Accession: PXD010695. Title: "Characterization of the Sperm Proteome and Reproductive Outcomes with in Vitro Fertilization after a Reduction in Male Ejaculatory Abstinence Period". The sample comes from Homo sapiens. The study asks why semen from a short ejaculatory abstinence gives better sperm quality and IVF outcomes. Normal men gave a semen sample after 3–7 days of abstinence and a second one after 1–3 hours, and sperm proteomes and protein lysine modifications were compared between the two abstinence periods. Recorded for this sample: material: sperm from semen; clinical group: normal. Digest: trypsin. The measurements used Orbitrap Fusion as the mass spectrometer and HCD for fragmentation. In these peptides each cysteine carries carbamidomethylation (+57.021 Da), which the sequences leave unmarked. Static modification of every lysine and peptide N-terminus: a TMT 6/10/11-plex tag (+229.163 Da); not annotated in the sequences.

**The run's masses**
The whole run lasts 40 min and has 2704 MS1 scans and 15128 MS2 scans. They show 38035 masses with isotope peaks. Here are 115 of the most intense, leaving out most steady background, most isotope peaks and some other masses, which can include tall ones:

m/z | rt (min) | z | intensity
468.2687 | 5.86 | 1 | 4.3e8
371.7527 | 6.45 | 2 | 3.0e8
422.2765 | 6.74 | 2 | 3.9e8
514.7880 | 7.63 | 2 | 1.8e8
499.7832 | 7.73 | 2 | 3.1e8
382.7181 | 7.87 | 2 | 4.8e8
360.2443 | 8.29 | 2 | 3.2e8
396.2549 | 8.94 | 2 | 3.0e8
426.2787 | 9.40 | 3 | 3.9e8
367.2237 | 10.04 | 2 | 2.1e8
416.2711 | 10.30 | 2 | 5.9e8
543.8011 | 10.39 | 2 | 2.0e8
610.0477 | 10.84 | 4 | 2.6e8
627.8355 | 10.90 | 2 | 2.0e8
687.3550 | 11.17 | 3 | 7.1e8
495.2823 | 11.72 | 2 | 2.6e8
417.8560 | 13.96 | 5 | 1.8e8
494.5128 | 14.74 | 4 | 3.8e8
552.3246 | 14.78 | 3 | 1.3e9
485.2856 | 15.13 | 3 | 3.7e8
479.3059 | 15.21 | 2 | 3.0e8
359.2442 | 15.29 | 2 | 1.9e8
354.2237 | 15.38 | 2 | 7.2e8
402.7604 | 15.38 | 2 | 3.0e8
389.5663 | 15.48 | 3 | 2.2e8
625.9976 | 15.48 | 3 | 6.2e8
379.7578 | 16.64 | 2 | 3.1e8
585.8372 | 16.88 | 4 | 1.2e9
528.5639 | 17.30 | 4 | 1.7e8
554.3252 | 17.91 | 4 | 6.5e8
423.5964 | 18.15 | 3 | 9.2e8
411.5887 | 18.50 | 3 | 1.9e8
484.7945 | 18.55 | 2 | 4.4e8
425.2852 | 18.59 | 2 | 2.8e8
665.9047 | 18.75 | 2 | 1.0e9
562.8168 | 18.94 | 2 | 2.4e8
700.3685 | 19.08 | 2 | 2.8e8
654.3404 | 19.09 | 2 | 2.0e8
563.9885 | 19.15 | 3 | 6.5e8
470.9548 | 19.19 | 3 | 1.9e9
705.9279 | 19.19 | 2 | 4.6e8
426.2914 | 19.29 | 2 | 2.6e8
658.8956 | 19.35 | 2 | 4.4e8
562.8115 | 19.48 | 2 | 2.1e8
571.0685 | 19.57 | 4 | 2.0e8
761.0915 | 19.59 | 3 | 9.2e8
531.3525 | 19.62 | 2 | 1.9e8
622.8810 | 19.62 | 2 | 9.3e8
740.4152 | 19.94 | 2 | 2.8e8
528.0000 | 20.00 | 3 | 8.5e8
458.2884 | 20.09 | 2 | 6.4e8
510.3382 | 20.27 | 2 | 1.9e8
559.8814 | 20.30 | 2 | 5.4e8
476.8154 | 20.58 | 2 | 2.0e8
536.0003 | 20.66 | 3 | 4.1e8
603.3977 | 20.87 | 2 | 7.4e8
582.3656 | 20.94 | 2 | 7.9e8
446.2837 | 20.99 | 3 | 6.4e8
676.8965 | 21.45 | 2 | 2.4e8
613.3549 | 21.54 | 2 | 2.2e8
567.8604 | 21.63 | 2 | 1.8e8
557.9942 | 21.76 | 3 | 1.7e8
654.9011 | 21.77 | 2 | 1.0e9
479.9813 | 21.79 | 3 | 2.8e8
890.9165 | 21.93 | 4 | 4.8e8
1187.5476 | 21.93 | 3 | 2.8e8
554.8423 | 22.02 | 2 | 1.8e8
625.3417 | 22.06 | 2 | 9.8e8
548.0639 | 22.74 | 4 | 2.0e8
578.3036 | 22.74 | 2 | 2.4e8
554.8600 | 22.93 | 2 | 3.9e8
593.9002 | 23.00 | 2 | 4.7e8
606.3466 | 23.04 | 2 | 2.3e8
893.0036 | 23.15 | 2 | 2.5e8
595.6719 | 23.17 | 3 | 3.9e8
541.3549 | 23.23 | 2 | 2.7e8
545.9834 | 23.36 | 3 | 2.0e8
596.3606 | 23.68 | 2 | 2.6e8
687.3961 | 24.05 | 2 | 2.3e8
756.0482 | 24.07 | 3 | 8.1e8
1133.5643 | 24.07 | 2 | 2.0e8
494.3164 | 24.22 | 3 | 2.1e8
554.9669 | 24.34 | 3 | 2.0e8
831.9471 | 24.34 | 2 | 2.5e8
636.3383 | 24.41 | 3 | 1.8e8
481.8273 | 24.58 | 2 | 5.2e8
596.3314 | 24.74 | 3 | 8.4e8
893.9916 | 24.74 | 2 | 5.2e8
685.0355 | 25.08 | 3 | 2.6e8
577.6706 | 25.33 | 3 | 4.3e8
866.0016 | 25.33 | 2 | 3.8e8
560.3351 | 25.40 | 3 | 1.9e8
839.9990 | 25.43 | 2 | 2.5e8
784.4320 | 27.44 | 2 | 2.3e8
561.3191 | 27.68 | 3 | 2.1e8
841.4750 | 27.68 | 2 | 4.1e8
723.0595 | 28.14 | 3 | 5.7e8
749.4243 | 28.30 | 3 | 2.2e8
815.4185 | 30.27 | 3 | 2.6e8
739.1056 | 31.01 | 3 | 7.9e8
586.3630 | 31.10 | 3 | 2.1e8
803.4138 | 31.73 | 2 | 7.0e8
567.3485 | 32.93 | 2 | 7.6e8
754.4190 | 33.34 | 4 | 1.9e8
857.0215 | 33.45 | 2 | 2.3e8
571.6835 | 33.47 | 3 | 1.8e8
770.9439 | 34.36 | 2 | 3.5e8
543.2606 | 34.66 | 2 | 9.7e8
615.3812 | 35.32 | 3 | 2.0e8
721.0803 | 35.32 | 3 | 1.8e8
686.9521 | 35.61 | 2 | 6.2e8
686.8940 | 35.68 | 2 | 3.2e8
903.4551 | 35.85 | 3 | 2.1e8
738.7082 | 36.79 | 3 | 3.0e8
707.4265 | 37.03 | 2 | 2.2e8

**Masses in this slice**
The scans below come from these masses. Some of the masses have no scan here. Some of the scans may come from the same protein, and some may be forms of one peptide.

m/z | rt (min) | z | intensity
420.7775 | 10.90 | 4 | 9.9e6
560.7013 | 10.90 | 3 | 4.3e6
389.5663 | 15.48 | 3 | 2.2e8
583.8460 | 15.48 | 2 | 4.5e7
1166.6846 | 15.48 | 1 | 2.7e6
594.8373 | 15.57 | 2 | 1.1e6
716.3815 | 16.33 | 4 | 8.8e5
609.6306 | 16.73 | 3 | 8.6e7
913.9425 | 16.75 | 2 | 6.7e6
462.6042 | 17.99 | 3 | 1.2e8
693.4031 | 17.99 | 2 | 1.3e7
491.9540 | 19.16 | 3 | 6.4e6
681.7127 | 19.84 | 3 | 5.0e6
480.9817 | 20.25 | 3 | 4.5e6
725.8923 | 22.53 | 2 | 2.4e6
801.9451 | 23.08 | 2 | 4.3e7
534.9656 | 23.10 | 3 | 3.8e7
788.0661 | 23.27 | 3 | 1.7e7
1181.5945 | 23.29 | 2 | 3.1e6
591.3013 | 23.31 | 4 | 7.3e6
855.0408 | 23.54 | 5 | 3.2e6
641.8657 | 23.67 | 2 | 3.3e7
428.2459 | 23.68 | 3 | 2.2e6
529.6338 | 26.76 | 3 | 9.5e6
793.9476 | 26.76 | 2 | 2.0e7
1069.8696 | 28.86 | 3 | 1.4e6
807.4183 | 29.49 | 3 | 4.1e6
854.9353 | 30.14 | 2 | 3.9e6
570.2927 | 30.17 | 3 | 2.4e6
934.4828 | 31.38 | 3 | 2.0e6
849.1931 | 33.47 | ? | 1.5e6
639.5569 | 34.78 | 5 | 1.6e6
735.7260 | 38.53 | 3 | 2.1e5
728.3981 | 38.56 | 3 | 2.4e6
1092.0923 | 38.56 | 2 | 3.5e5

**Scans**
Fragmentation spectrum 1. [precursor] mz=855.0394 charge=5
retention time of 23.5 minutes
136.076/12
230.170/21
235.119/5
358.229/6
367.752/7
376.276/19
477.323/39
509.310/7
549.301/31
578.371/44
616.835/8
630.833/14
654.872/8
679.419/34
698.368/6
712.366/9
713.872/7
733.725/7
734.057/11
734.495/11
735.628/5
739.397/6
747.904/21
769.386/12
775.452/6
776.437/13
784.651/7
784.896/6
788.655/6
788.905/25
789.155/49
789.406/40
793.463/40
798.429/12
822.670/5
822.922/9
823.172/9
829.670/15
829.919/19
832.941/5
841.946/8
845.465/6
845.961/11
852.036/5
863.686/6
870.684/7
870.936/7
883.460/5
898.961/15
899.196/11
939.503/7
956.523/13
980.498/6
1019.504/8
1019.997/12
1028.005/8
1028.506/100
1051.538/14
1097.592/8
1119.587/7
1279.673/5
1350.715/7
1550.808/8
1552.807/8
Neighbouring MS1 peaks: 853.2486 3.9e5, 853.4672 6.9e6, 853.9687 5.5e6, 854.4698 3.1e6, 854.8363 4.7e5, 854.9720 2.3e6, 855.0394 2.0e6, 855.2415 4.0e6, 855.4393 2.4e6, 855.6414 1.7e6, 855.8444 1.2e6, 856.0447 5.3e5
What each peak is: {"376.276": "y1", "477.323": "y2", "578.371": "y3", "679.419": "y4", "793.463": "y5", "956.523": "y6", "1119.587": "y7", "739.397": "y15+++", "734.495": "b2", "367.752": "b2++", "509.310": "b5++", "654.872": "b8++", "747.904": "b10++", "798.429": "b11++", "841.946": "b12++", "898.961": "b13++", "1028.506": "b16++", "1051.538": "b24+++", "775.452": "y5-H2O", "776.437": "y5-NH3", "939.503": "y6-NH3", "832.941": "b12-H2O++", "1019.504": "b16-H2O++", "1019.997": "b16-NH3++", "235.119": "int PH", "136.076": "Y immonium", "230.170": "intact tag"}
First choice: FKPGESFGGETSNSGDPHKGFSVDYYNTTTK (prob. 0.99)

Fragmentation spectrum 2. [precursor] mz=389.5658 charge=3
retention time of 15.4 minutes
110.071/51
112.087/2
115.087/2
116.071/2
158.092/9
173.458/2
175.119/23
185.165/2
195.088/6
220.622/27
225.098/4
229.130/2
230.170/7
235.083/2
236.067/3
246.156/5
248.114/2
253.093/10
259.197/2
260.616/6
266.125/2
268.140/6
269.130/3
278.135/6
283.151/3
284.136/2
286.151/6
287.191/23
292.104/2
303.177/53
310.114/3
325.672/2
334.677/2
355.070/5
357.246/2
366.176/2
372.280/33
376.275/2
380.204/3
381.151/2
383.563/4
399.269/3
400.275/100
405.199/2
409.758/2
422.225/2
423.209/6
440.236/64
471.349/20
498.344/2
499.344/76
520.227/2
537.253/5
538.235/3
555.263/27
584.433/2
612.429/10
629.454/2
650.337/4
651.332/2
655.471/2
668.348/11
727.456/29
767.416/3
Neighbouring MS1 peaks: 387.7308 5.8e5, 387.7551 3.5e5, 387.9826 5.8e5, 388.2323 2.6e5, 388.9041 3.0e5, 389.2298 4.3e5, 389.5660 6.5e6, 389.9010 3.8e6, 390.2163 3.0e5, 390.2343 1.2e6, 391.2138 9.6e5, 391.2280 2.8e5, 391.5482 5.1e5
What each peak is: {"175.119": "y1", "246.156": "y2", "303.177": "y3", "440.236": "y4", "220.622": "y4++", "555.263": "y5", "278.135": "y5++", "668.348": "y6", "334.677": "y6++", "767.416": "y7", "287.191": "b1", "400.275": "b2", "499.344": "b3", "612.429": "b4", "727.456": "b5", "158.092": "y1-NH3", "229.130": "y2-NH3", "286.151": "y3-NH3", "422.225": "y4-H2O", "423.209": "y4-NH3", "537.253": "y5-H2O", "538.235": "y5-NH3", "269.130": "y5-H2O++", "650.337": "y6-H2O", "325.672": "y6-H2O++", "259.197": "a1", "372.280": "a2", "471.349": "a3", "584.433": "a4", "383.563": "precursor-H2O+++", "195.088": "int HG", "225.098": "int DH-CO", "253.093": "int DH", "266.125": "int HGA", "310.114": "int DHG", "366.176": "int LDH", "381.151": "int DHGA", "110.071": "H immonium", "112.087": "R-NH3 immonium", "230.170": "intact tag"}
First choice: GLVLDHGAR (prob. 0.99)

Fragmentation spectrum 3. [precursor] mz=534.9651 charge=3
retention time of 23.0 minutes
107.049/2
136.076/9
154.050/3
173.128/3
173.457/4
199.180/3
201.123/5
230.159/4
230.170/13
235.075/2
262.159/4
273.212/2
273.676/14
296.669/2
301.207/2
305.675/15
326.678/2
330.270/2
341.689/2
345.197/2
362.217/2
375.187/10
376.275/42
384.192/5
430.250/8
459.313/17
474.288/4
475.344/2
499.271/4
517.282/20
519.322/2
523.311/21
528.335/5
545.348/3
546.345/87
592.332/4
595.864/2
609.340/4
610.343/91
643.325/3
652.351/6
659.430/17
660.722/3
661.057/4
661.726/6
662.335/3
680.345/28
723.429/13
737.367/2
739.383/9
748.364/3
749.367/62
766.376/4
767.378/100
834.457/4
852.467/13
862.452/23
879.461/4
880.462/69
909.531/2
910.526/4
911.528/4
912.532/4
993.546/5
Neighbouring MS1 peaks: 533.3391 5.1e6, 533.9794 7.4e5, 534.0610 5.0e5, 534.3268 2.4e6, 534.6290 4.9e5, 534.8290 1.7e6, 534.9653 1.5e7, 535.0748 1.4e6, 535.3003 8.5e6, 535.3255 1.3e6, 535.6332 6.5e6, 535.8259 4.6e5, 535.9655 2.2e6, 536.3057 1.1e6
What each peak is: {"376.275": "y1", "523.311": "y2", "262.159": "y2++", "610.343": "y3", "305.675": "y3++", "723.429": "y4", "362.217": "y4++", "301.207": "b1", "430.250": "b2", "517.282": "b3", "680.345": "b4", "767.378": "b5", "880.462": "b6", "993.546": "b7", "459.313": "y2-CH4SO", "230.159": "y2-CH4SO++", "546.345": "y3-CH4SO", "592.332": "y3-H2O", "273.676": "y3-CH4SO++", "296.669": "y3-H2O++", "659.430": "y4-CH4SO", "643.325": "y9-NH3++", "499.271": "b3-H2O", "662.335": "b4-H2O", "749.367": "b5-H2O", "862.452": "b6-H2O", "273.212": "a1", "652.351": "a4", "739.383": "a5", "852.467": "a6", "173.128": "int SL-CO", "201.123": "int SL", "235.075": "int SM[Oxidation]", "136.076": "Y immonium", "230.170": "intact tag"}
First choice: AESYSLISM[Oxidation]K (prob. 0.99)

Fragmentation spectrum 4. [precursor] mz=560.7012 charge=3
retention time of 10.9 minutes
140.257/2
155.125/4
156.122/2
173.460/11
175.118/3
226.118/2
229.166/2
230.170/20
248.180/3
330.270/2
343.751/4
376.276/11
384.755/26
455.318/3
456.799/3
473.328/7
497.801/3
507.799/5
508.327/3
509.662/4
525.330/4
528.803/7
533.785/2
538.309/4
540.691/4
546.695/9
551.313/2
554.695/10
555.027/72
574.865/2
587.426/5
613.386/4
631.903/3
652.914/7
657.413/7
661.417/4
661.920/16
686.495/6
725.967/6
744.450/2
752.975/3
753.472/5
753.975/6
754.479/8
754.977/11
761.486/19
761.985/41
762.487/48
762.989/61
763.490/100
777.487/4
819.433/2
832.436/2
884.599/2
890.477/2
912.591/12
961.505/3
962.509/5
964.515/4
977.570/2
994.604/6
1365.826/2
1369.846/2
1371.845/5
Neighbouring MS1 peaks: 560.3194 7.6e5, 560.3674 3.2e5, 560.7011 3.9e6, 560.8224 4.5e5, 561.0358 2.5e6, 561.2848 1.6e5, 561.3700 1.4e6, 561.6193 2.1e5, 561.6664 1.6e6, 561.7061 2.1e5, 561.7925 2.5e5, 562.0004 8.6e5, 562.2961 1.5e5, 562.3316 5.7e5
What each peak is: {"376.276": "y1", "384.755": "y4++", "994.604": "y6", "497.801": "y6++", "587.426": "b1", "686.495": "b2", "343.751": "b2++", "912.591": "b4", "456.799": "b4++", "525.330": "b5++", "574.865": "b6++", "652.914": "b7++", "977.570": "y6-NH3", "884.599": "a4", "554.695": "precursor-H2O+++", "555.027": "precursor-NH3+++", "230.170": "intact tag"}
First choice: KVPEHVRK (prob. 0.99)

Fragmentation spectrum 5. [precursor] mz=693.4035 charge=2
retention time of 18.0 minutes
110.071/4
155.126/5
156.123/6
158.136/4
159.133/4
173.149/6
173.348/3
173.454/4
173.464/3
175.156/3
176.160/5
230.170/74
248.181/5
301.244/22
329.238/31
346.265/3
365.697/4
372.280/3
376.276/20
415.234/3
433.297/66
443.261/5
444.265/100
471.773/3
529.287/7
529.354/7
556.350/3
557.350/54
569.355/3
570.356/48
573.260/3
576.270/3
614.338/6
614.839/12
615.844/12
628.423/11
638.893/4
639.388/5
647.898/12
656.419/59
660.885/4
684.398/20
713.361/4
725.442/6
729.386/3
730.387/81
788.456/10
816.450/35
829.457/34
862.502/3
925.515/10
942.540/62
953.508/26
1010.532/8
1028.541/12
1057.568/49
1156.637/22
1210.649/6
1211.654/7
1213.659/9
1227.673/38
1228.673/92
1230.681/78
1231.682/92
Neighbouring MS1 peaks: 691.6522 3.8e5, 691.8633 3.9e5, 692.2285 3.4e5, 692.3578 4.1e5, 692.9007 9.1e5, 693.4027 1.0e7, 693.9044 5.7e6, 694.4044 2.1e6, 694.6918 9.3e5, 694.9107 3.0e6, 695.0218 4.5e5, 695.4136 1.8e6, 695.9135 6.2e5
What each peak is: {"376.276": "y1", "433.297": "y2", "570.356": "y3", "730.387": "y4", "365.697": "y4++", "829.457": "y5", "415.234": "y5++", "942.540": "y6", "471.773": "y6++", "1057.568": "y7", "529.287": "y7++", "329.238": "b1", "444.265": "b2", "557.350": "b3", "656.419": "b4", "816.450": "b5", "953.508": "b6", "1010.532": "b7", "713.361": "y4-NH3", "925.515": "y6-NH3", "301.244": "a1", "529.354": "a3", "628.423": "a4", "788.456": "a5", "684.398": "precursor-H2O++", "110.071": "H immonium", "230.170": "intact tag"}
First choice: VDLVCHGK (prob. 0.99)

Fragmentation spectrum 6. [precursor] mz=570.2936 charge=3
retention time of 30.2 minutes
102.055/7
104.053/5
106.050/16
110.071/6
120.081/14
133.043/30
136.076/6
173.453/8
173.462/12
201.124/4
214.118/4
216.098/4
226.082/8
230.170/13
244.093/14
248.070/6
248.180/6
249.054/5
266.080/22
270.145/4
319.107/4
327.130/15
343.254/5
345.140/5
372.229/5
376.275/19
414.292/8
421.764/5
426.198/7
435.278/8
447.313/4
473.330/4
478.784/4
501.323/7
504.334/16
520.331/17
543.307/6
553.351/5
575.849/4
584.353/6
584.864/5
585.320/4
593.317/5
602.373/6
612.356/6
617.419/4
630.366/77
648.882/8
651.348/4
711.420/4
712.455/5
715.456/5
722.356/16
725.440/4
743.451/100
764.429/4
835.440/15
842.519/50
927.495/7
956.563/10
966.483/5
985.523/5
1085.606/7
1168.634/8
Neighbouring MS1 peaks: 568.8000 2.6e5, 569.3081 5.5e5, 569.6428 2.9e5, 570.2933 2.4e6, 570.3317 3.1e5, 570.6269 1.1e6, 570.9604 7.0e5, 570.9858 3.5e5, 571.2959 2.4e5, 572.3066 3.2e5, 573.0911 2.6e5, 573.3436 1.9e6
What each peak is: {"106.050": "y1", "266.080": "y2", "343.254": "b1", "414.292": "b2", "501.323": "b3", "630.366": "b4", "743.451": "b5", "842.519": "b6", "956.563": "b7", "1085.606": "b8", "248.070": "y2-H2O", "319.107": "y3-H2O", "612.356": "b4-H2O", "725.440": "b5-H2O", "1168.634": "b9-H2O", "473.330": "a3", "602.373": "a4", "715.456": "a5", "201.124": "int TV", "214.118": "int VN", "216.098": "int NE-CO", "226.082": "int NE-H2O", "244.093": "int NE", "327.130": "int NET-H2O", "345.140": "int NET", "102.055": "E immonium", "133.043": "C(cam) immonium", "230.170": "intact tag"}
First choice: IASELVNETVSACS (prob. 0.99)

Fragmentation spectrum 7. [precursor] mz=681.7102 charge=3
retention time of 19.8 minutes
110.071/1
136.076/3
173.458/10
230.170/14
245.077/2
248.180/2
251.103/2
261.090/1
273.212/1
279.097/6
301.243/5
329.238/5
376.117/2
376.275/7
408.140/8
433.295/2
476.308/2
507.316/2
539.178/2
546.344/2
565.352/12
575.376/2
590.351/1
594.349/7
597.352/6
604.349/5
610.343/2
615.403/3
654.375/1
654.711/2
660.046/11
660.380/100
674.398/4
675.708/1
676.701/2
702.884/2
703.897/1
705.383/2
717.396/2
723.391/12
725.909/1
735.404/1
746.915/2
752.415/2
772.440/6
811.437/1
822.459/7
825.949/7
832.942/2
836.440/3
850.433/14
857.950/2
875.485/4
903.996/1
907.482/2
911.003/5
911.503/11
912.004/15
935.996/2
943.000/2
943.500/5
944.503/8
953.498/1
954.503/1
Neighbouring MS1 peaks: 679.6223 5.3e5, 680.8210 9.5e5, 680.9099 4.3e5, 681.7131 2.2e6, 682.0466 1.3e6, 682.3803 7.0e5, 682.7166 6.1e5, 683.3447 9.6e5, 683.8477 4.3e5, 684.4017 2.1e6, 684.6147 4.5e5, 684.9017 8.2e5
What each peak is: {"376.275": "y1", "610.343": "y3", "836.440": "y5", "597.352": "y6++", "857.950": "y10++", "329.238": "b1", "476.308": "b2", "575.376": "b3", "735.404": "b4", "850.433": "b5", "604.349": "b6++", "717.396": "b8++", "546.344": "y3-CH4SO", "772.440": "y5-CH4SO", "565.352": "y6-CH4SO++", "825.949": "y10-CH4SO++", "301.243": "a1", "660.380": "precursor-CH4SO+++", "675.708": "precursor-H2O+++", "230.170": "intact tag"}
First choice: VFVCDKPESM[Oxidation]K (prob. 0.95)

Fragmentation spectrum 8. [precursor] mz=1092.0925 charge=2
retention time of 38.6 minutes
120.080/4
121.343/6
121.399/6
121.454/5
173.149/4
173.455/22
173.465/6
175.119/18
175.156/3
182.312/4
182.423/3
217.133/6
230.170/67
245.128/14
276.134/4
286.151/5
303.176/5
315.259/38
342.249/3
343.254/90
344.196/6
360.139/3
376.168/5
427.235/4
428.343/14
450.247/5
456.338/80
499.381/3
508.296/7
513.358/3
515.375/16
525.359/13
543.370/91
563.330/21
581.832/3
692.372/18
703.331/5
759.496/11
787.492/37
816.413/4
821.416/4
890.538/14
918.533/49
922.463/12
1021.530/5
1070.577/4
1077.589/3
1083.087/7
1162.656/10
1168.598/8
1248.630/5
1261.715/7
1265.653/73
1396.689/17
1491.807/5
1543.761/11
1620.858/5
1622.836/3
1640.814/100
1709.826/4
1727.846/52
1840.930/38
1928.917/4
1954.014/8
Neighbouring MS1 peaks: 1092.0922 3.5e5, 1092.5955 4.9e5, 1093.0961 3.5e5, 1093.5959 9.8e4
What each peak is: {"175.119": "y1", "303.176": "y2", "450.247": "y3", "563.330": "y4", "692.372": "y5", "821.416": "y6", "922.463": "y7", "1021.530": "y8", "1168.598": "y9", "1265.653": "y10", "1396.689": "y11", "1543.761": "y12", "1640.814": "y13", "1727.846": "y14", "1840.930": "y15", "343.254": "b1", "456.338": "b2", "543.370": "b3", "787.492": "b5", "918.533": "b6", "1162.656": "b8", "1261.715": "b9", "1491.807": "b11", "1620.858": "b12", "286.151": "y2-NH3", "1248.630": "y10-NH3", "1709.826": "y14-H2O", "525.359": "b3-H2O", "315.259": "a1", "428.343": "a2", "515.375": "a3", "759.496": "a5", "890.538": "a6", "1083.087": "precursor-H2O++", "217.133": "int PF-CO", "245.128": "int PF", "276.134": "int FQ", "344.196": "int PFV", "360.139": "int TEE", "376.168": "int PFM", "703.331": "int PFVTEE", "120.080": "F immonium", "230.170": "intact tag"}
First choice: LLSPFMPFVTEELFQR (prob. 0.99)

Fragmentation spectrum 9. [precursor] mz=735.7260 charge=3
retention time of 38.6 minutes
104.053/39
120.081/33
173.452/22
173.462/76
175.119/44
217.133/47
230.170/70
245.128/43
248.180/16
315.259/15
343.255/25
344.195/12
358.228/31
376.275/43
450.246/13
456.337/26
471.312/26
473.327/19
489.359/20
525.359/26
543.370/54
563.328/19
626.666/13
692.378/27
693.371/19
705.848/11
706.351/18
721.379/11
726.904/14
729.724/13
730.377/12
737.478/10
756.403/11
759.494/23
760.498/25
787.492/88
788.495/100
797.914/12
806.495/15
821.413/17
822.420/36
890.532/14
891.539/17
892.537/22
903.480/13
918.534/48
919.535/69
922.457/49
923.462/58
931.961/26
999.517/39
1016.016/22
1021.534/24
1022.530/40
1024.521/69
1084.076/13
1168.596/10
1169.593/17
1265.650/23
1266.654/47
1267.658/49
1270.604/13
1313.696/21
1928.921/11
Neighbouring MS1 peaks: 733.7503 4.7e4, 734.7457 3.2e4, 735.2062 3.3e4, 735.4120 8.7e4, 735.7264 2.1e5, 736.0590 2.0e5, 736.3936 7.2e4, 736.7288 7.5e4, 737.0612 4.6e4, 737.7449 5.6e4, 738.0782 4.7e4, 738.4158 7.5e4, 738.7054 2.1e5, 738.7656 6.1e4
What each peak is: none made
First choice: not identified

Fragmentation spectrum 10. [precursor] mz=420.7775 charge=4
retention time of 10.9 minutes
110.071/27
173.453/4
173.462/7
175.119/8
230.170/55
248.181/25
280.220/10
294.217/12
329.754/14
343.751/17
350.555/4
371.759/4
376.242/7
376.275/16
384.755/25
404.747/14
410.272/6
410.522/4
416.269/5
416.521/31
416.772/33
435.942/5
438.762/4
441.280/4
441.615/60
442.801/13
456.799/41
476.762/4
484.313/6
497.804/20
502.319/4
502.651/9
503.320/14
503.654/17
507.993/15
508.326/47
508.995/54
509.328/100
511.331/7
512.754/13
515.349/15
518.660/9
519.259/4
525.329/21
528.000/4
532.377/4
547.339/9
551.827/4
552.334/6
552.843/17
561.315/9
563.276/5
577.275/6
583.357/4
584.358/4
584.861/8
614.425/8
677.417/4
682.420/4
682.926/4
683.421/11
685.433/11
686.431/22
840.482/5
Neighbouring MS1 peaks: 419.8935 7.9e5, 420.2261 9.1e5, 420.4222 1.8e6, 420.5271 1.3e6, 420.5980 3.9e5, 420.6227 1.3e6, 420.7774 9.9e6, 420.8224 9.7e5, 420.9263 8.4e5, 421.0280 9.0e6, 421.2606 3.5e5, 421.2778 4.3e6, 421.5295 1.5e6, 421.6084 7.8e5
Same neutral mass as scan 4, at another charge and at about the same time. Shared peaks include scan 4's b2++, b4++, b5++, y1, y4++ and y6++.
What each peak is: {"376.275": "y1", "532.377": "y2", "384.755": "y4++", "497.804": "y6++", "547.339": "y7++", "294.217": "b1++", "343.751": "b2++", "456.799": "b4++", "525.329": "b5++", "350.555": "b5+++", "515.349": "y2-NH3", "376.242": "y4-NH3++", "416.521": "precursor-NH3++++", "110.071": "H immonium", "230.170": "intact tag", "416.772": "precursor-NH3++++ isotope"}
First choice: KVPEHVRK (prob. 0.99)

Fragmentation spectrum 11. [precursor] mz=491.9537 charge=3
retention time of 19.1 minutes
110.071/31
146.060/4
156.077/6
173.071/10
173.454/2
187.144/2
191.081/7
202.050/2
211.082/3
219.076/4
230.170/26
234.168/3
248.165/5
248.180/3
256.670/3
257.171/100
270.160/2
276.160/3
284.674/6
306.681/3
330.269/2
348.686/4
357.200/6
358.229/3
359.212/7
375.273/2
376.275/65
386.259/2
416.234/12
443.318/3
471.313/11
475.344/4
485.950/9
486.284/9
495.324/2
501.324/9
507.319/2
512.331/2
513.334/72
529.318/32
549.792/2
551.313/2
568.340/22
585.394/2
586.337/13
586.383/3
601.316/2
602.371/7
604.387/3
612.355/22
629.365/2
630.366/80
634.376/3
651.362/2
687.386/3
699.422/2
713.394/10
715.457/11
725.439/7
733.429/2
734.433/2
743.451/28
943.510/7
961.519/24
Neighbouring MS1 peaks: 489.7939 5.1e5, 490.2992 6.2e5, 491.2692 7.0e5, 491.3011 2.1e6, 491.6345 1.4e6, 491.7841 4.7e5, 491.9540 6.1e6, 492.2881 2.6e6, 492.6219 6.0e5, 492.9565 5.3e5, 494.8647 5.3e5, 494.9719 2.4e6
What each peak is: {"376.275": "y1", "513.334": "y2", "257.171": "y2++", "359.212": "b1", "416.234": "b2", "529.318": "b3", "630.366": "b4", "743.451": "b5", "961.519": "b6", "549.792": "b7++", "495.324": "y2-H2O", "713.394": "y3-H2O", "612.355": "b4-H2O", "725.439": "b5-H2O", "943.510": "b6-H2O", "501.324": "a3", "602.371": "a4", "715.457": "a5", "485.950": "precursor-H2O+++", "110.071": "H immonium", "230.170": "intact tag", "486.284": "precursor-H2O+++ isotope"}
First choice: EGLTLW[Dioxidation]HK (prob. 0.90)

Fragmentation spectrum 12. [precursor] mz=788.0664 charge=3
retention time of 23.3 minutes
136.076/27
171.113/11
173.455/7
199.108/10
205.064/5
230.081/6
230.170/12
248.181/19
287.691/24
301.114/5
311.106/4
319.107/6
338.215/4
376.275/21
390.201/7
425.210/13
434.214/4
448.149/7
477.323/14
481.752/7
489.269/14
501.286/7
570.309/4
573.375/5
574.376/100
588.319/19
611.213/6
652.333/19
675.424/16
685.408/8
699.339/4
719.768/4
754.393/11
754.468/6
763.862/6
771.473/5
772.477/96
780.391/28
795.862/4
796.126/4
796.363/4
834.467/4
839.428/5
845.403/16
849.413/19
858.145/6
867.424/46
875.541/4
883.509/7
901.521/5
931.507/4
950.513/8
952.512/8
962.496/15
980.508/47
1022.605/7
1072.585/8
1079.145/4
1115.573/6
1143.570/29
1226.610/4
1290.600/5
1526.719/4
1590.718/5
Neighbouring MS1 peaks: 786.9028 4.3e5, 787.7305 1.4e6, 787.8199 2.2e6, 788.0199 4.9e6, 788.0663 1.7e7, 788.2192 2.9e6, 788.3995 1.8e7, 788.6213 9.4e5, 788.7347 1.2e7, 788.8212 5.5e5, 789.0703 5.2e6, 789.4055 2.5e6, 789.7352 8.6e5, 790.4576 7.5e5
What each peak is: {"376.275": "y1", "477.323": "y2", "574.376": "y3", "287.691": "y3++", "675.424": "y4", "338.215": "y4++", "772.477": "y5", "901.521": "y6", "1072.585": "y8", "390.201": "b1", "489.269": "b2", "652.333": "b3", "780.391": "b4", "867.424": "b5", "980.508": "b6", "1143.570": "b7", "1290.600": "b8", "1590.718": "b11", "754.468": "y5-H2O", "883.509": "y6-H2O", "849.413": "b5-H2O", "962.496": "b6-H2O", "1226.610": "b8-CH4SO", "1526.719": "b11-CH4SO", "839.428": "a5", "952.512": "a6", "1115.573": "a7", "171.113": "int PT-CO", "199.108": "int PT", "205.064": "int M[Oxidation]G", "301.114": "int GNE", "311.106": "int YM[Oxidation]", "319.107": "int M[Oxidation]GN", "448.149": "int M[Oxidation]GNE", "136.076": "Y immonium", "230.170": "intact tag"}
First choice: CVYQSLYM[Oxidation]GNEPTPTK (prob. 0.99)

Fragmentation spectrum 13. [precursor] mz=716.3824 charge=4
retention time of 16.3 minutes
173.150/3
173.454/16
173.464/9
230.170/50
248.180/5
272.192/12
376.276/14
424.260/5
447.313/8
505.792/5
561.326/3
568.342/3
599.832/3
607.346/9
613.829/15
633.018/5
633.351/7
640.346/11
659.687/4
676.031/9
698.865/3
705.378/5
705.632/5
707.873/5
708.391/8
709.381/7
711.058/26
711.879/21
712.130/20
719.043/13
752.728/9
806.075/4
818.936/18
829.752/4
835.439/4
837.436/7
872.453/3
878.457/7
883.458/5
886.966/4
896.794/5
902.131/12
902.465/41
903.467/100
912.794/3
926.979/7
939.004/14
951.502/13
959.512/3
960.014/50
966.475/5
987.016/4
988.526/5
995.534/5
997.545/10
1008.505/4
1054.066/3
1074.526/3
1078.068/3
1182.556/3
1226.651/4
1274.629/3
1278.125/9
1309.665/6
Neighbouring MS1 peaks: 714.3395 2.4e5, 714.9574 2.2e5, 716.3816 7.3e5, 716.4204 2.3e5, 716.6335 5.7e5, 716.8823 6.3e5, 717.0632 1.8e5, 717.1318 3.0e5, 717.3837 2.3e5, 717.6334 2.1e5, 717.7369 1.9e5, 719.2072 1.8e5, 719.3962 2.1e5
What each peak is: {"376.276": "y1", "447.313": "y2", "607.346": "y3", "708.391": "y4", "837.436": "y5", "966.475": "y6", "1182.556": "y8", "818.936": "y10++", "883.458": "y11++", "926.979": "y12++", "1008.505": "y13++", "835.439": "y15+++", "424.260": "b3++", "505.792": "b4++", "1226.651": "b6", "613.829": "b6++", "633.018": "b10+++", "676.031": "b11+++", "1078.068": "b12++", "719.043": "b12+++", "752.728": "b13+++", "806.075": "b14+++", "829.752": "b15+++", "711.879": "precursor-H2O++++", "712.130": "precursor-NH3++++", "230.170": "intact tag", "633.351": "b10+++ isotope"}
First choice: EKMYSEPKSEEETCAK (prob. 0.99)

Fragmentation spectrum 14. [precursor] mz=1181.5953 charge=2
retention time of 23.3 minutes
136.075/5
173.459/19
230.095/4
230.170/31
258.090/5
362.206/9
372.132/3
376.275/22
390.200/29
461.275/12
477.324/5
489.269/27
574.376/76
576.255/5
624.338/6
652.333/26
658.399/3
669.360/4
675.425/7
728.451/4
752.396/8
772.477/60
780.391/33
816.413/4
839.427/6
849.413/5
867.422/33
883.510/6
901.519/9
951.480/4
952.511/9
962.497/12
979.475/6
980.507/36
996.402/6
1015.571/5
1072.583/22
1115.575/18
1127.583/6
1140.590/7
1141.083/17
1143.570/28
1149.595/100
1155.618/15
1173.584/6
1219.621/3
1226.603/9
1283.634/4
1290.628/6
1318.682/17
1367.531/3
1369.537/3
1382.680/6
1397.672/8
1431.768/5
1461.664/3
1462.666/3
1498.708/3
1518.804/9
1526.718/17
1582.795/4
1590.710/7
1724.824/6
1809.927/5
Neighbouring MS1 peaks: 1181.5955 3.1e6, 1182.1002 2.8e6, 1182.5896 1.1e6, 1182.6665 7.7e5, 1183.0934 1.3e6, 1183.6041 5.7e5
The same neutral mass as scan 12, at another charge and at about the same time. The peaks in common include scan 12's b11, y1, y2, y3, y4, y5, y6 and y8.
What each peak is: {"376.275": "y1", "477.324": "y2", "574.376": "y3", "675.425": "y4", "772.477": "y5", "901.519": "y6", "1072.583": "y8", "1219.621": "y9", "1382.680": "y10", "1582.795": "y12", "390.200": "b1", "489.269": "b2", "652.333": "b3", "780.391": "b4", "867.422": "b5", "980.507": "b6", "1143.570": "b7", "1461.664": "b10", "1590.710": "b11", "658.399": "y4-NH3", "883.510": "y6-H2O", "1155.618": "y9-CH4SO", "1318.682": "y10-CH4SO", "1431.768": "y11-CH4SO", "1518.804": "y12-CH4SO", "1809.927": "y14-CH4SO", "849.413": "b5-H2O", "962.497": "b6-H2O", "1226.603": "b8-CH4SO", "1283.634": "b9-CH4SO", "1397.672": "b10-CH4SO", "1526.718": "b11-CH4SO", "1724.824": "b13-CH4SO", "362.206": "a1", "461.275": "a2", "624.338": "a3", "752.396": "a4", "839.427": "a5", "952.511": "a6", "1115.575": "a7", "1149.595": "precursor-CH4SO++", "136.075": "Y immonium", "230.170": "intact tag", "1462.666": "b10 isotope"}
First choice: CVYQSLYM[Oxidation]GNEPTPTK (prob. 0.99)

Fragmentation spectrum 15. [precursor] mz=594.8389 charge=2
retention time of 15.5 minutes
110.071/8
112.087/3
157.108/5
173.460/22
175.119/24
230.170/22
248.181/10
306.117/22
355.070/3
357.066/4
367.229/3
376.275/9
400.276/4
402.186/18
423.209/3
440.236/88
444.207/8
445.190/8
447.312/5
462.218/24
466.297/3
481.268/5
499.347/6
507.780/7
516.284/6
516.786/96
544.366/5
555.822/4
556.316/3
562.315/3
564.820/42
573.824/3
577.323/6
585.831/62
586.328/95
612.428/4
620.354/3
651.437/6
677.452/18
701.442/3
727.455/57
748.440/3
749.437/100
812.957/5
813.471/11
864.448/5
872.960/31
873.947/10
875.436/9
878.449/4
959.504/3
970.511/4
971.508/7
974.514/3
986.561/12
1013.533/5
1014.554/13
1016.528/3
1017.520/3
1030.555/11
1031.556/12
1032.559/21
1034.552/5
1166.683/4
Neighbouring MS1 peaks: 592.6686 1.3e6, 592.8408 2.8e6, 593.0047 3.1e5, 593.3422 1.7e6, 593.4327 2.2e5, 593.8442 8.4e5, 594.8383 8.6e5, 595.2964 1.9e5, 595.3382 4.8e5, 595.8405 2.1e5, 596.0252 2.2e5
Against scan 2, this peptide measures about 21.99 Da heavier. Shared peaks include scan 2's b2, b3, b4, y1 and y4. Shifted by that mass: scan 2's b5 to 749.437.
What each peak is: {"175.119": "y1", "440.236": "y4", "400.276": "b2", "499.347": "b3", "612.428": "b4", "749.437": "b5", "1014.554": "b8", "507.780": "b8++", "157.108": "y1-H2O", "423.209": "y4-NH3", "986.561": "a8", "585.831": "precursor-H2O++", "586.328": "precursor-NH3++", "110.071": "H immonium", "112.087": "R-NH3 immonium", "230.170": "intact tag"}
First choice: GLVLDHGAR, carrying a sodium ion in place of a proton (+21.982 Da) at an undetermined site (prob. 0.90)

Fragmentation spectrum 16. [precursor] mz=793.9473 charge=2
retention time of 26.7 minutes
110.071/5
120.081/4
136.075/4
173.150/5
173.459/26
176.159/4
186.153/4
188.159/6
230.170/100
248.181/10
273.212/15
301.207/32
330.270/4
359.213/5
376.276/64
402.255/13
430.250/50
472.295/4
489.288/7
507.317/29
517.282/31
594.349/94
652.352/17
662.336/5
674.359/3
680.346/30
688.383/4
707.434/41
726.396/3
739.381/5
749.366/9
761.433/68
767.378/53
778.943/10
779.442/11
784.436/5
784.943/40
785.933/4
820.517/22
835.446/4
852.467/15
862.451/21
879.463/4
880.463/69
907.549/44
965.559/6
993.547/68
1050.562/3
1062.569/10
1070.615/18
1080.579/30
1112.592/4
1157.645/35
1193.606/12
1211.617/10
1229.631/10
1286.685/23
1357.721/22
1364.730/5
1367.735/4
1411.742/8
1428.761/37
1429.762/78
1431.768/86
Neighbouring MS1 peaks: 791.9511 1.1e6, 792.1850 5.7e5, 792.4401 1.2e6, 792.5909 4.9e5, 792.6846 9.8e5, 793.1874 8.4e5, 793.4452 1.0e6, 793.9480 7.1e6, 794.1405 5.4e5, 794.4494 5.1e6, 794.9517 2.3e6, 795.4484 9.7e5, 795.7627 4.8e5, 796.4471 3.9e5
Against scan 3, the neutral mass is about 15.99 Da lighter. Recurring here: scan 3's b1, b2, b3, b4, b5, b6, b7 and y1. Moved by the same mass: scan 3's y2 to 507.317, y3 to 594.349, y4 to 707.434.
What each peak is: {"376.276": "y1", "507.317": "y2", "594.349": "y3", "707.434": "y4", "820.517": "y5", "907.549": "y6", "1070.615": "y7", "1157.645": "y8", "1286.685": "y9", "301.207": "b1", "430.250": "b2", "517.282": "b3", "680.346": "b4", "767.378": "b5", "880.463": "b6", "993.547": "b7", "1080.579": "b8", "1211.617": "b9", "662.336": "b4-H2O", "749.366": "b5-H2O", "862.451": "b6-H2O", "1062.569": "b8-H2O", "1193.606": "b9-H2O", "273.212": "a1", "402.255": "a2", "489.288": "a3", "652.352": "a4", "739.381": "a5", "852.467": "a6", "784.943": "precursor-H2O++", "136.075": "Y immonium", "230.170": "intact tag"}
First choice: AESYSLISMK (prob. 0.99)

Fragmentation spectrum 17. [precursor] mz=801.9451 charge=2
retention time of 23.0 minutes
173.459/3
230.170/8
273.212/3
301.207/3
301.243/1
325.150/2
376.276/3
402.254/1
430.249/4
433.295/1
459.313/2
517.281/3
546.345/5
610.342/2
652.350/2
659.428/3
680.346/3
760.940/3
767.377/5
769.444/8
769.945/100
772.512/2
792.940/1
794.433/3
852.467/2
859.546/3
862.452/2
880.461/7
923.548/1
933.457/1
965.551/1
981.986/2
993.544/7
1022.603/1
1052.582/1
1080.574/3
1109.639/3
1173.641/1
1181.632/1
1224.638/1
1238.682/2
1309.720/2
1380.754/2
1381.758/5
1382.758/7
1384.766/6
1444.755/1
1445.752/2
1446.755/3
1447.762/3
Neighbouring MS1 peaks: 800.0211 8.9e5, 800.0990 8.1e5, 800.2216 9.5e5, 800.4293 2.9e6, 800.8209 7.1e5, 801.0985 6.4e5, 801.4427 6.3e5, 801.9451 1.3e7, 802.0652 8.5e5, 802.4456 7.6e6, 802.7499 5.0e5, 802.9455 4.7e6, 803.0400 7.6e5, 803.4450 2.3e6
The same neutral mass as scan 3, at another charge and at about the same time. The peaks in common include that scan's b2, b3, b4, b5, b6, b7, y1 and y3.
What each peak is: {"376.276": "y1", "610.342": "y3", "923.548": "y6", "1173.641": "y8", "301.207": "b1", "430.249": "b2", "517.281": "b3", "680.346": "b4", "767.377": "b5", "880.461": "b6", "993.544": "b7", "1080.574": "b8", "459.313": "y2-CH4SO", "546.345": "y3-CH4SO", "659.428": "y4-CH4SO", "772.512": "y5-CH4SO", "859.546": "y6-CH4SO", "1022.603": "y7-CH4SO", "1109.639": "y8-CH4SO", "1238.682": "y9-CH4SO", "862.452": "b6-H2O", "273.212": "a1", "402.254": "a2", "652.350": "a4", "852.467": "a6", "965.551": "a7", "1052.582": "a8", "769.945": "precursor-CH4SO++", "792.940": "precursor-H2O++", "230.170": "intact tag"}
First choice: AESYSLISM[Oxidation]K (prob. 0.99)

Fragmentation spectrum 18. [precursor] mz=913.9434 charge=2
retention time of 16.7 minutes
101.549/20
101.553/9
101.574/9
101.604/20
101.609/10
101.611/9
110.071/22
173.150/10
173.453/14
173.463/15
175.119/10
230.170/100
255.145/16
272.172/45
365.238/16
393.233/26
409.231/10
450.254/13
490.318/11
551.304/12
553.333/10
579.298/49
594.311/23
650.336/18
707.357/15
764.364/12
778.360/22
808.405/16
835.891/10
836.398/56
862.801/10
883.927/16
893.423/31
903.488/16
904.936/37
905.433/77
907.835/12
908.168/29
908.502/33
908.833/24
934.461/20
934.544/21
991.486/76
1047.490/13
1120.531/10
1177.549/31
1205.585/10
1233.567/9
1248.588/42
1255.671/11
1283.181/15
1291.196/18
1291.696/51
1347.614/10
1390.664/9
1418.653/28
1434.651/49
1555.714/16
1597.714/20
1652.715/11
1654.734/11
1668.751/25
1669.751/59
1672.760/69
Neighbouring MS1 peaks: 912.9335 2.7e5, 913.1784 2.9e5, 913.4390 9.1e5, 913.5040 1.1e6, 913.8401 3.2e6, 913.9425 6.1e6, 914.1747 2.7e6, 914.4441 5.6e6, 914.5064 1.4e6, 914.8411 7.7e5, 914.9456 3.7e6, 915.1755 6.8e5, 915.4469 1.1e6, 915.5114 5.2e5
What each peak is: {"175.119": "y1", "272.172": "y2", "409.231": "y3", "594.311": "y6", "934.461": "y9", "991.486": "y10", "1120.531": "y11", "1177.549": "y12", "1248.588": "y13", "1434.651": "y15", "393.233": "b1", "450.254": "b2", "579.298": "b3", "650.336": "b4", "707.357": "b5", "836.398": "b6", "893.423": "b7", "1047.490": "b9", "1233.567": "b10", "1347.614": "b12", "1418.653": "b13", "1555.714": "b14", "778.360": "b14++", "255.145": "y2-NH3", "365.238": "a1", "551.304": "a3", "808.405": "a6", "1205.585": "a10", "1390.664": "a13", "904.936": "precursor-H2O++", "905.433": "precursor-NH3++", "110.071": "H immonium", "230.170": "intact tag"}
First choice: YGEAGEGPGWGGAHPR (prob. 0.99)

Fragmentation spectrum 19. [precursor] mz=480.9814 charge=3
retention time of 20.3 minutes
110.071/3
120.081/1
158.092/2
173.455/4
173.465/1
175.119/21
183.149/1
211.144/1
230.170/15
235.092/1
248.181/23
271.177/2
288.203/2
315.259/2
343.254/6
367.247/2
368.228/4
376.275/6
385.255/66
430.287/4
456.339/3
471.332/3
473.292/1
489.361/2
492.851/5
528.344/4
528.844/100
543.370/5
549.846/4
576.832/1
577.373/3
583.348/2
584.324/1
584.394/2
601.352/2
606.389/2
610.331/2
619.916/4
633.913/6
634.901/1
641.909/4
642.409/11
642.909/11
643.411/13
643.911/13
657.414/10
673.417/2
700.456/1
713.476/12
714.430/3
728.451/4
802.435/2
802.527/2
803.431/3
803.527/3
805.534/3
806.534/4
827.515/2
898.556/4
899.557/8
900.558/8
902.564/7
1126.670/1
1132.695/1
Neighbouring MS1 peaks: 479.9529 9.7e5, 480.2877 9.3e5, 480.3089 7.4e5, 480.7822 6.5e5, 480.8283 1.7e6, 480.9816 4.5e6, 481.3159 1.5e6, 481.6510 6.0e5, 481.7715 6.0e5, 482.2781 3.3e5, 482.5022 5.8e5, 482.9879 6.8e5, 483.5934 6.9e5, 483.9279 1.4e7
What each peak is: {"175.119": "y1", "288.203": "y2", "385.255": "y3", "549.846": "y7++", "343.254": "b1", "456.339": "b2", "584.394": "b3", "471.332": "b4++", "528.844": "b5++", "577.373": "b6++", "633.913": "b7++", "158.092": "y1-NH3", "271.177": "y2-NH3", "367.247": "y3-H2O", "368.228": "y3-NH3", "315.259": "a1", "183.149": "int PL-CO", "211.144": "int PL", "473.292": "int KD", "601.352": "int QKD", "714.430": "int IQKD", "230.170": "intact tag"}
First choice: IIQKDPLR (prob. 0.99)

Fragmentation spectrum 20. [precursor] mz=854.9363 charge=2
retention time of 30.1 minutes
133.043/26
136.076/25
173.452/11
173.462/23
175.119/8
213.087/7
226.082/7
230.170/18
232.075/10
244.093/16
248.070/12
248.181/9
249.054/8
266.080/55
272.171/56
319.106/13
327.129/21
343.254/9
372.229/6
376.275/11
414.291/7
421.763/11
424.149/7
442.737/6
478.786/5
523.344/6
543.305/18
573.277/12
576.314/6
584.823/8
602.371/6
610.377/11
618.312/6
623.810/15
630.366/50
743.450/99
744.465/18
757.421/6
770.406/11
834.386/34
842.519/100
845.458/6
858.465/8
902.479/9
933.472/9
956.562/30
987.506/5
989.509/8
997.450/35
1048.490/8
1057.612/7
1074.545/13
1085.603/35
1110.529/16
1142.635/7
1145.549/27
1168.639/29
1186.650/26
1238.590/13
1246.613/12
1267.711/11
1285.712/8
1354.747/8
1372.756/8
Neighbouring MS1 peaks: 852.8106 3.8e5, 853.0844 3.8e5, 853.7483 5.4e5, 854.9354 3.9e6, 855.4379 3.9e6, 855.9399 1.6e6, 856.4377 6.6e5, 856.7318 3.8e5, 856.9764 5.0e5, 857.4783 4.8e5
The same neutral mass as scan 6, in a different charge state and at about the same time. Shared peaks include that scan's b1, b2, b4, b5, b6, b7, b8 and y2.
What each peak is: {"266.080": "y2", "424.149": "y4", "343.254": "b1", "414.291": "b2", "630.366": "b4", "743.450": "b5", "842.519": "b6", "956.562": "b7", "1085.603": "b8", "1186.650": "b9", "1285.712": "b10", "1372.756": "b11", "248.070": "y2-H2O", "319.106": "y3-H2O", "1168.639": "b9-H2O", "1267.711": "b10-H2O", "1354.747": "b11-H2O", "602.371": "a4", "1057.612": "a8", "226.082": "int NE-H2O", "232.075": "int AC", "244.093": "int NE", "133.043": "C(cam) immonium", "230.170": "intact tag"}
First choice: IASELVNETVSACS (prob. 0.99)

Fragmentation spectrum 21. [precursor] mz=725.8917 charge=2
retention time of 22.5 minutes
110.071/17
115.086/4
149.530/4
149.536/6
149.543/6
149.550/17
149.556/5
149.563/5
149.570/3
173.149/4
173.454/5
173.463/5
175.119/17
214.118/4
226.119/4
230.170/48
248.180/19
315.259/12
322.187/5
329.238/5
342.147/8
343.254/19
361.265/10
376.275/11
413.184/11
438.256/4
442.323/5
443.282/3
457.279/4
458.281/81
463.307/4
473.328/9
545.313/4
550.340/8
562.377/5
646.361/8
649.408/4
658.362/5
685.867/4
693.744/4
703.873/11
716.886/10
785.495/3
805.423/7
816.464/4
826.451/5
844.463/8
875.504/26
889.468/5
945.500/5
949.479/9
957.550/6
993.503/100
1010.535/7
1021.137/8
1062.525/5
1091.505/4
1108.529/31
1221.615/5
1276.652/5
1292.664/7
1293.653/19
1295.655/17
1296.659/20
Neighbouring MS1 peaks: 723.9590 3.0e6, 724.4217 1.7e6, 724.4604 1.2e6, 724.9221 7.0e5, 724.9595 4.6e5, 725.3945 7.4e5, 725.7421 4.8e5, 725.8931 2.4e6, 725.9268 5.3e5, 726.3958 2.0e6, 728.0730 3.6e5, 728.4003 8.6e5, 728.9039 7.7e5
What each peak is: {"175.119": "y1", "805.423": "y7", "993.503": "y9", "1108.529": "y10", "343.254": "b1", "458.281": "b2", "545.313": "b3", "646.361": "b4", "844.463": "b6", "957.550": "b7", "1091.505": "y10-NH3", "826.451": "b6-H2O", "315.259": "a1", "816.464": "a6", "716.886": "precursor-H2O++", "230.170": "intact tag"}
First choice: LN[Deamidated]STPTITSMR (prob. 0.99)

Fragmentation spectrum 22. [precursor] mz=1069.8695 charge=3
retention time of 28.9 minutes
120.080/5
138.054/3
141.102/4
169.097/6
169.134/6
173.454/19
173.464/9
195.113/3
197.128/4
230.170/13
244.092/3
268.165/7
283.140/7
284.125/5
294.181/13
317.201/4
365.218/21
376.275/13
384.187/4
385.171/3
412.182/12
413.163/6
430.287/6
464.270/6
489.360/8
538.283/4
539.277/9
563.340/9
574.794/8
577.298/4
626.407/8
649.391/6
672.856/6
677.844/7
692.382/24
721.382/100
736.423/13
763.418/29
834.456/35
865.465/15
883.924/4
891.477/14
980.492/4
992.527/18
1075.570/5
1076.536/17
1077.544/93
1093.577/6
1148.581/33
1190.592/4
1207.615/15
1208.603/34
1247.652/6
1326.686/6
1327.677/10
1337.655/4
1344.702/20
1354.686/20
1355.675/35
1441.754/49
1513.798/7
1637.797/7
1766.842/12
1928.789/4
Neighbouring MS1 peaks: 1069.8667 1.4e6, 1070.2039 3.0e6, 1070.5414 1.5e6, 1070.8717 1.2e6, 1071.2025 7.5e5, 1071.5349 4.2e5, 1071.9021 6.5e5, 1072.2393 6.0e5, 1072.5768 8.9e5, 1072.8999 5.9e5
What each peak is: {"376.275": "y1", "489.360": "y2", "649.391": "y3", "736.423": "y4", "865.465": "y5", "980.492": "y6", "1077.544": "y7", "539.277": "y7++", "1148.581": "y8", "574.794": "y8++", "1247.652": "y9", "1344.702": "y10", "672.856": "y10++", "1441.754": "y11", "721.382": "y11++", "317.201": "b1", "464.270": "b2", "563.340": "b3", "692.382": "b4", "763.418": "b5", "834.456": "b6", "891.477": "b7", "992.527": "b8", "1093.577": "b9", "1207.615": "b10", "1354.686": "b11", "1637.797": "b14", "1766.842": "b15", "1326.686": "y10-H2O", "1327.677": "y10-NH3", "1075.570": "b9-H2O", "1190.592": "b10-NH3", "1337.655": "b11-NH3", "141.102": "int PA-CO", "169.097": "int PA", "169.134": "int PV-CO", "195.113": "int PP", "197.128": "int PV", "268.165": "int PVA", "284.125": "int PAN[Deamidated]", "294.181": "int PPV", "365.218": "int PPVA", "577.298": "int PPVAPD", "120.080": "F immonium", "230.170": "intact tag"}
First choice: SFVEAAGTTNFPAN[Deamidated]EPPVAPDESCLK (prob. 0.80) or SFVEAAGTTN[Deamidated]FPANEPPVAPDESCLK (prob. 0.10)
These differ only in where the modification sits.

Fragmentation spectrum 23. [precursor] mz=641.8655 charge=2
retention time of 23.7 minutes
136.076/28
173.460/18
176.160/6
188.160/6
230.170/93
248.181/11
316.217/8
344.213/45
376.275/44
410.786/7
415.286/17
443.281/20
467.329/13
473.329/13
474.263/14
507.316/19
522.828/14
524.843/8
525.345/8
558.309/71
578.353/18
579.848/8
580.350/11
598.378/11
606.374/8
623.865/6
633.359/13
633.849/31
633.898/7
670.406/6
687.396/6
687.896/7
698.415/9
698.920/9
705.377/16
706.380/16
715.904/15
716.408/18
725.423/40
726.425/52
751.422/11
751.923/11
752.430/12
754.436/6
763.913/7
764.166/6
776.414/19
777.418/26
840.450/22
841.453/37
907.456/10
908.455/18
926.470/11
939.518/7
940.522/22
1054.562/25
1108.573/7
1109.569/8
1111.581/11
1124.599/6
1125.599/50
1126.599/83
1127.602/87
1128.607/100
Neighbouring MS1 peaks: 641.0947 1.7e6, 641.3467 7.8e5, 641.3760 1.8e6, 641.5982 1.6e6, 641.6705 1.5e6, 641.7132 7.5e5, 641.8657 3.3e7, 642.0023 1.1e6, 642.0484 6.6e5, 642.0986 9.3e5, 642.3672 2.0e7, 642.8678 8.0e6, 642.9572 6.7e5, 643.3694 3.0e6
What each peak is: {"376.275": "y1", "507.316": "y2", "578.353": "y3", "725.423": "y4", "840.450": "y5", "939.518": "y6", "344.213": "b1", "443.281": "b2", "558.309": "b3", "705.377": "b4", "776.414": "b5", "907.456": "b6", "316.217": "a1", "415.286": "a2", "230.170": "intact tag"}
First choice: NVN[Deamidated]FAMK (prob. 0.99)

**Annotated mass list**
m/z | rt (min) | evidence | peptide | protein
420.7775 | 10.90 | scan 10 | KVPEHVRK | AKAP3
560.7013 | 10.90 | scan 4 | KVPEHVRK | AKAP3
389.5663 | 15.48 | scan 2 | GLVLDHGAR | CCT6A (or a close relative)
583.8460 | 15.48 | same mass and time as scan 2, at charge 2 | GLVLDHGAR | CCT6A (or a close relative)
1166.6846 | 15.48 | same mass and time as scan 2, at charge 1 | GLVLDHGAR | CCT6A (or a close relative)
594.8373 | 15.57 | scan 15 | GLVLDHGAR and a sodium ion in place of a proton (+21.982 Da), position not fixed by the fragments | CCT6A (or a close relative)
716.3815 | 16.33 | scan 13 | EKMYSEPKSEEETCAK | AKAP3
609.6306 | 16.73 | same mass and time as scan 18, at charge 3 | YGEAGEGPGWGGAHPR | VARS1
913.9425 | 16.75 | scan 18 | YGEAGEGPGWGGAHPR | VARS1
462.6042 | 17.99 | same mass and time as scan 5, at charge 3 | VDLVCHGK | PCYT2
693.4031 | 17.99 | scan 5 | VDLVCHGK | PCYT2
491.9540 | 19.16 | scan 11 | EGLTLW[Dioxidation]HK | AKAP3
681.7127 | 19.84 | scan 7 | VFVCDKPESM[Oxidation]K | CLMN
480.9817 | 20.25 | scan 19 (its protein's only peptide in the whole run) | IIQKDPLR | SLC27A4 (rests on one peptide)
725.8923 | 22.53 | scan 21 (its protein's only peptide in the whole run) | LN[Deamidated]STPTITSMR | CFAP276 (rests on one peptide)
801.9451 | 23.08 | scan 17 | AESYSLISM[Oxidation]K | AKAP3
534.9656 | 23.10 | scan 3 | AESYSLISM[Oxidation]K | AKAP3
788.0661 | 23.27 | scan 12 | CVYQSLYM[Oxidation]GNEPTPTK | AKAP3
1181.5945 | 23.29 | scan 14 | CVYQSLYM[Oxidation]GNEPTPTK | AKAP3
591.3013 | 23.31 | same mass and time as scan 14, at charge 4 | CVYQSLYM[Oxidation]GNEPTPTK | AKAP3
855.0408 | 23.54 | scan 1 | FKPGESFGGETSNSGDPHKGFSVDYYNTTTK | AKAP3
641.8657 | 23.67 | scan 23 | NVN[Deamidated]FAMK | AKAP3
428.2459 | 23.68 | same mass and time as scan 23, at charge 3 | NVN[Deamidated]FAMK | AKAP3
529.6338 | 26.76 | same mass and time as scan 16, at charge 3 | AESYSLISMK | AKAP3
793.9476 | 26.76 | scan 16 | AESYSLISMK | AKAP3
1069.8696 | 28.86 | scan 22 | SFVEAAGTTNFPAN[Deamidated]EPPVAPDESCLK (site uncertain) | AKAP3
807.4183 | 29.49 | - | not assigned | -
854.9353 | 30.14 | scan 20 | IASELVNETVSACS | AKAP3
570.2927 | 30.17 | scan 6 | IASELVNETVSACS | AKAP3
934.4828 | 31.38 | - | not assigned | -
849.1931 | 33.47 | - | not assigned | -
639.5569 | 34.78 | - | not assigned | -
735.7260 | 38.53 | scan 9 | not assigned | -
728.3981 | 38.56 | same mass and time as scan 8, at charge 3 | LLSPFMPFVTEELFQR | VARS1
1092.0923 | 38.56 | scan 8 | LLSPFMPFVTEELFQR | VARS1

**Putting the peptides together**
- Scans 1, 3, 4, 6, 10, 11, 12, 13, 14, 16, 17, 20, 22 and 23: 9 peptides of A-kinase anchor protein 3 (AKAP3, O75969). These scans cover residues 61-91, 154-169, 174-187, 389-396, 401-410, 419-425, 432-447, 456-463 and 549-574 of its 853 residues.
- Scans 8 and 18: 2 peptides of Valine--tRNA ligase (VARS1, P26640). These scans cover residues 24-39 and 1059-1074 of its 1264 residues.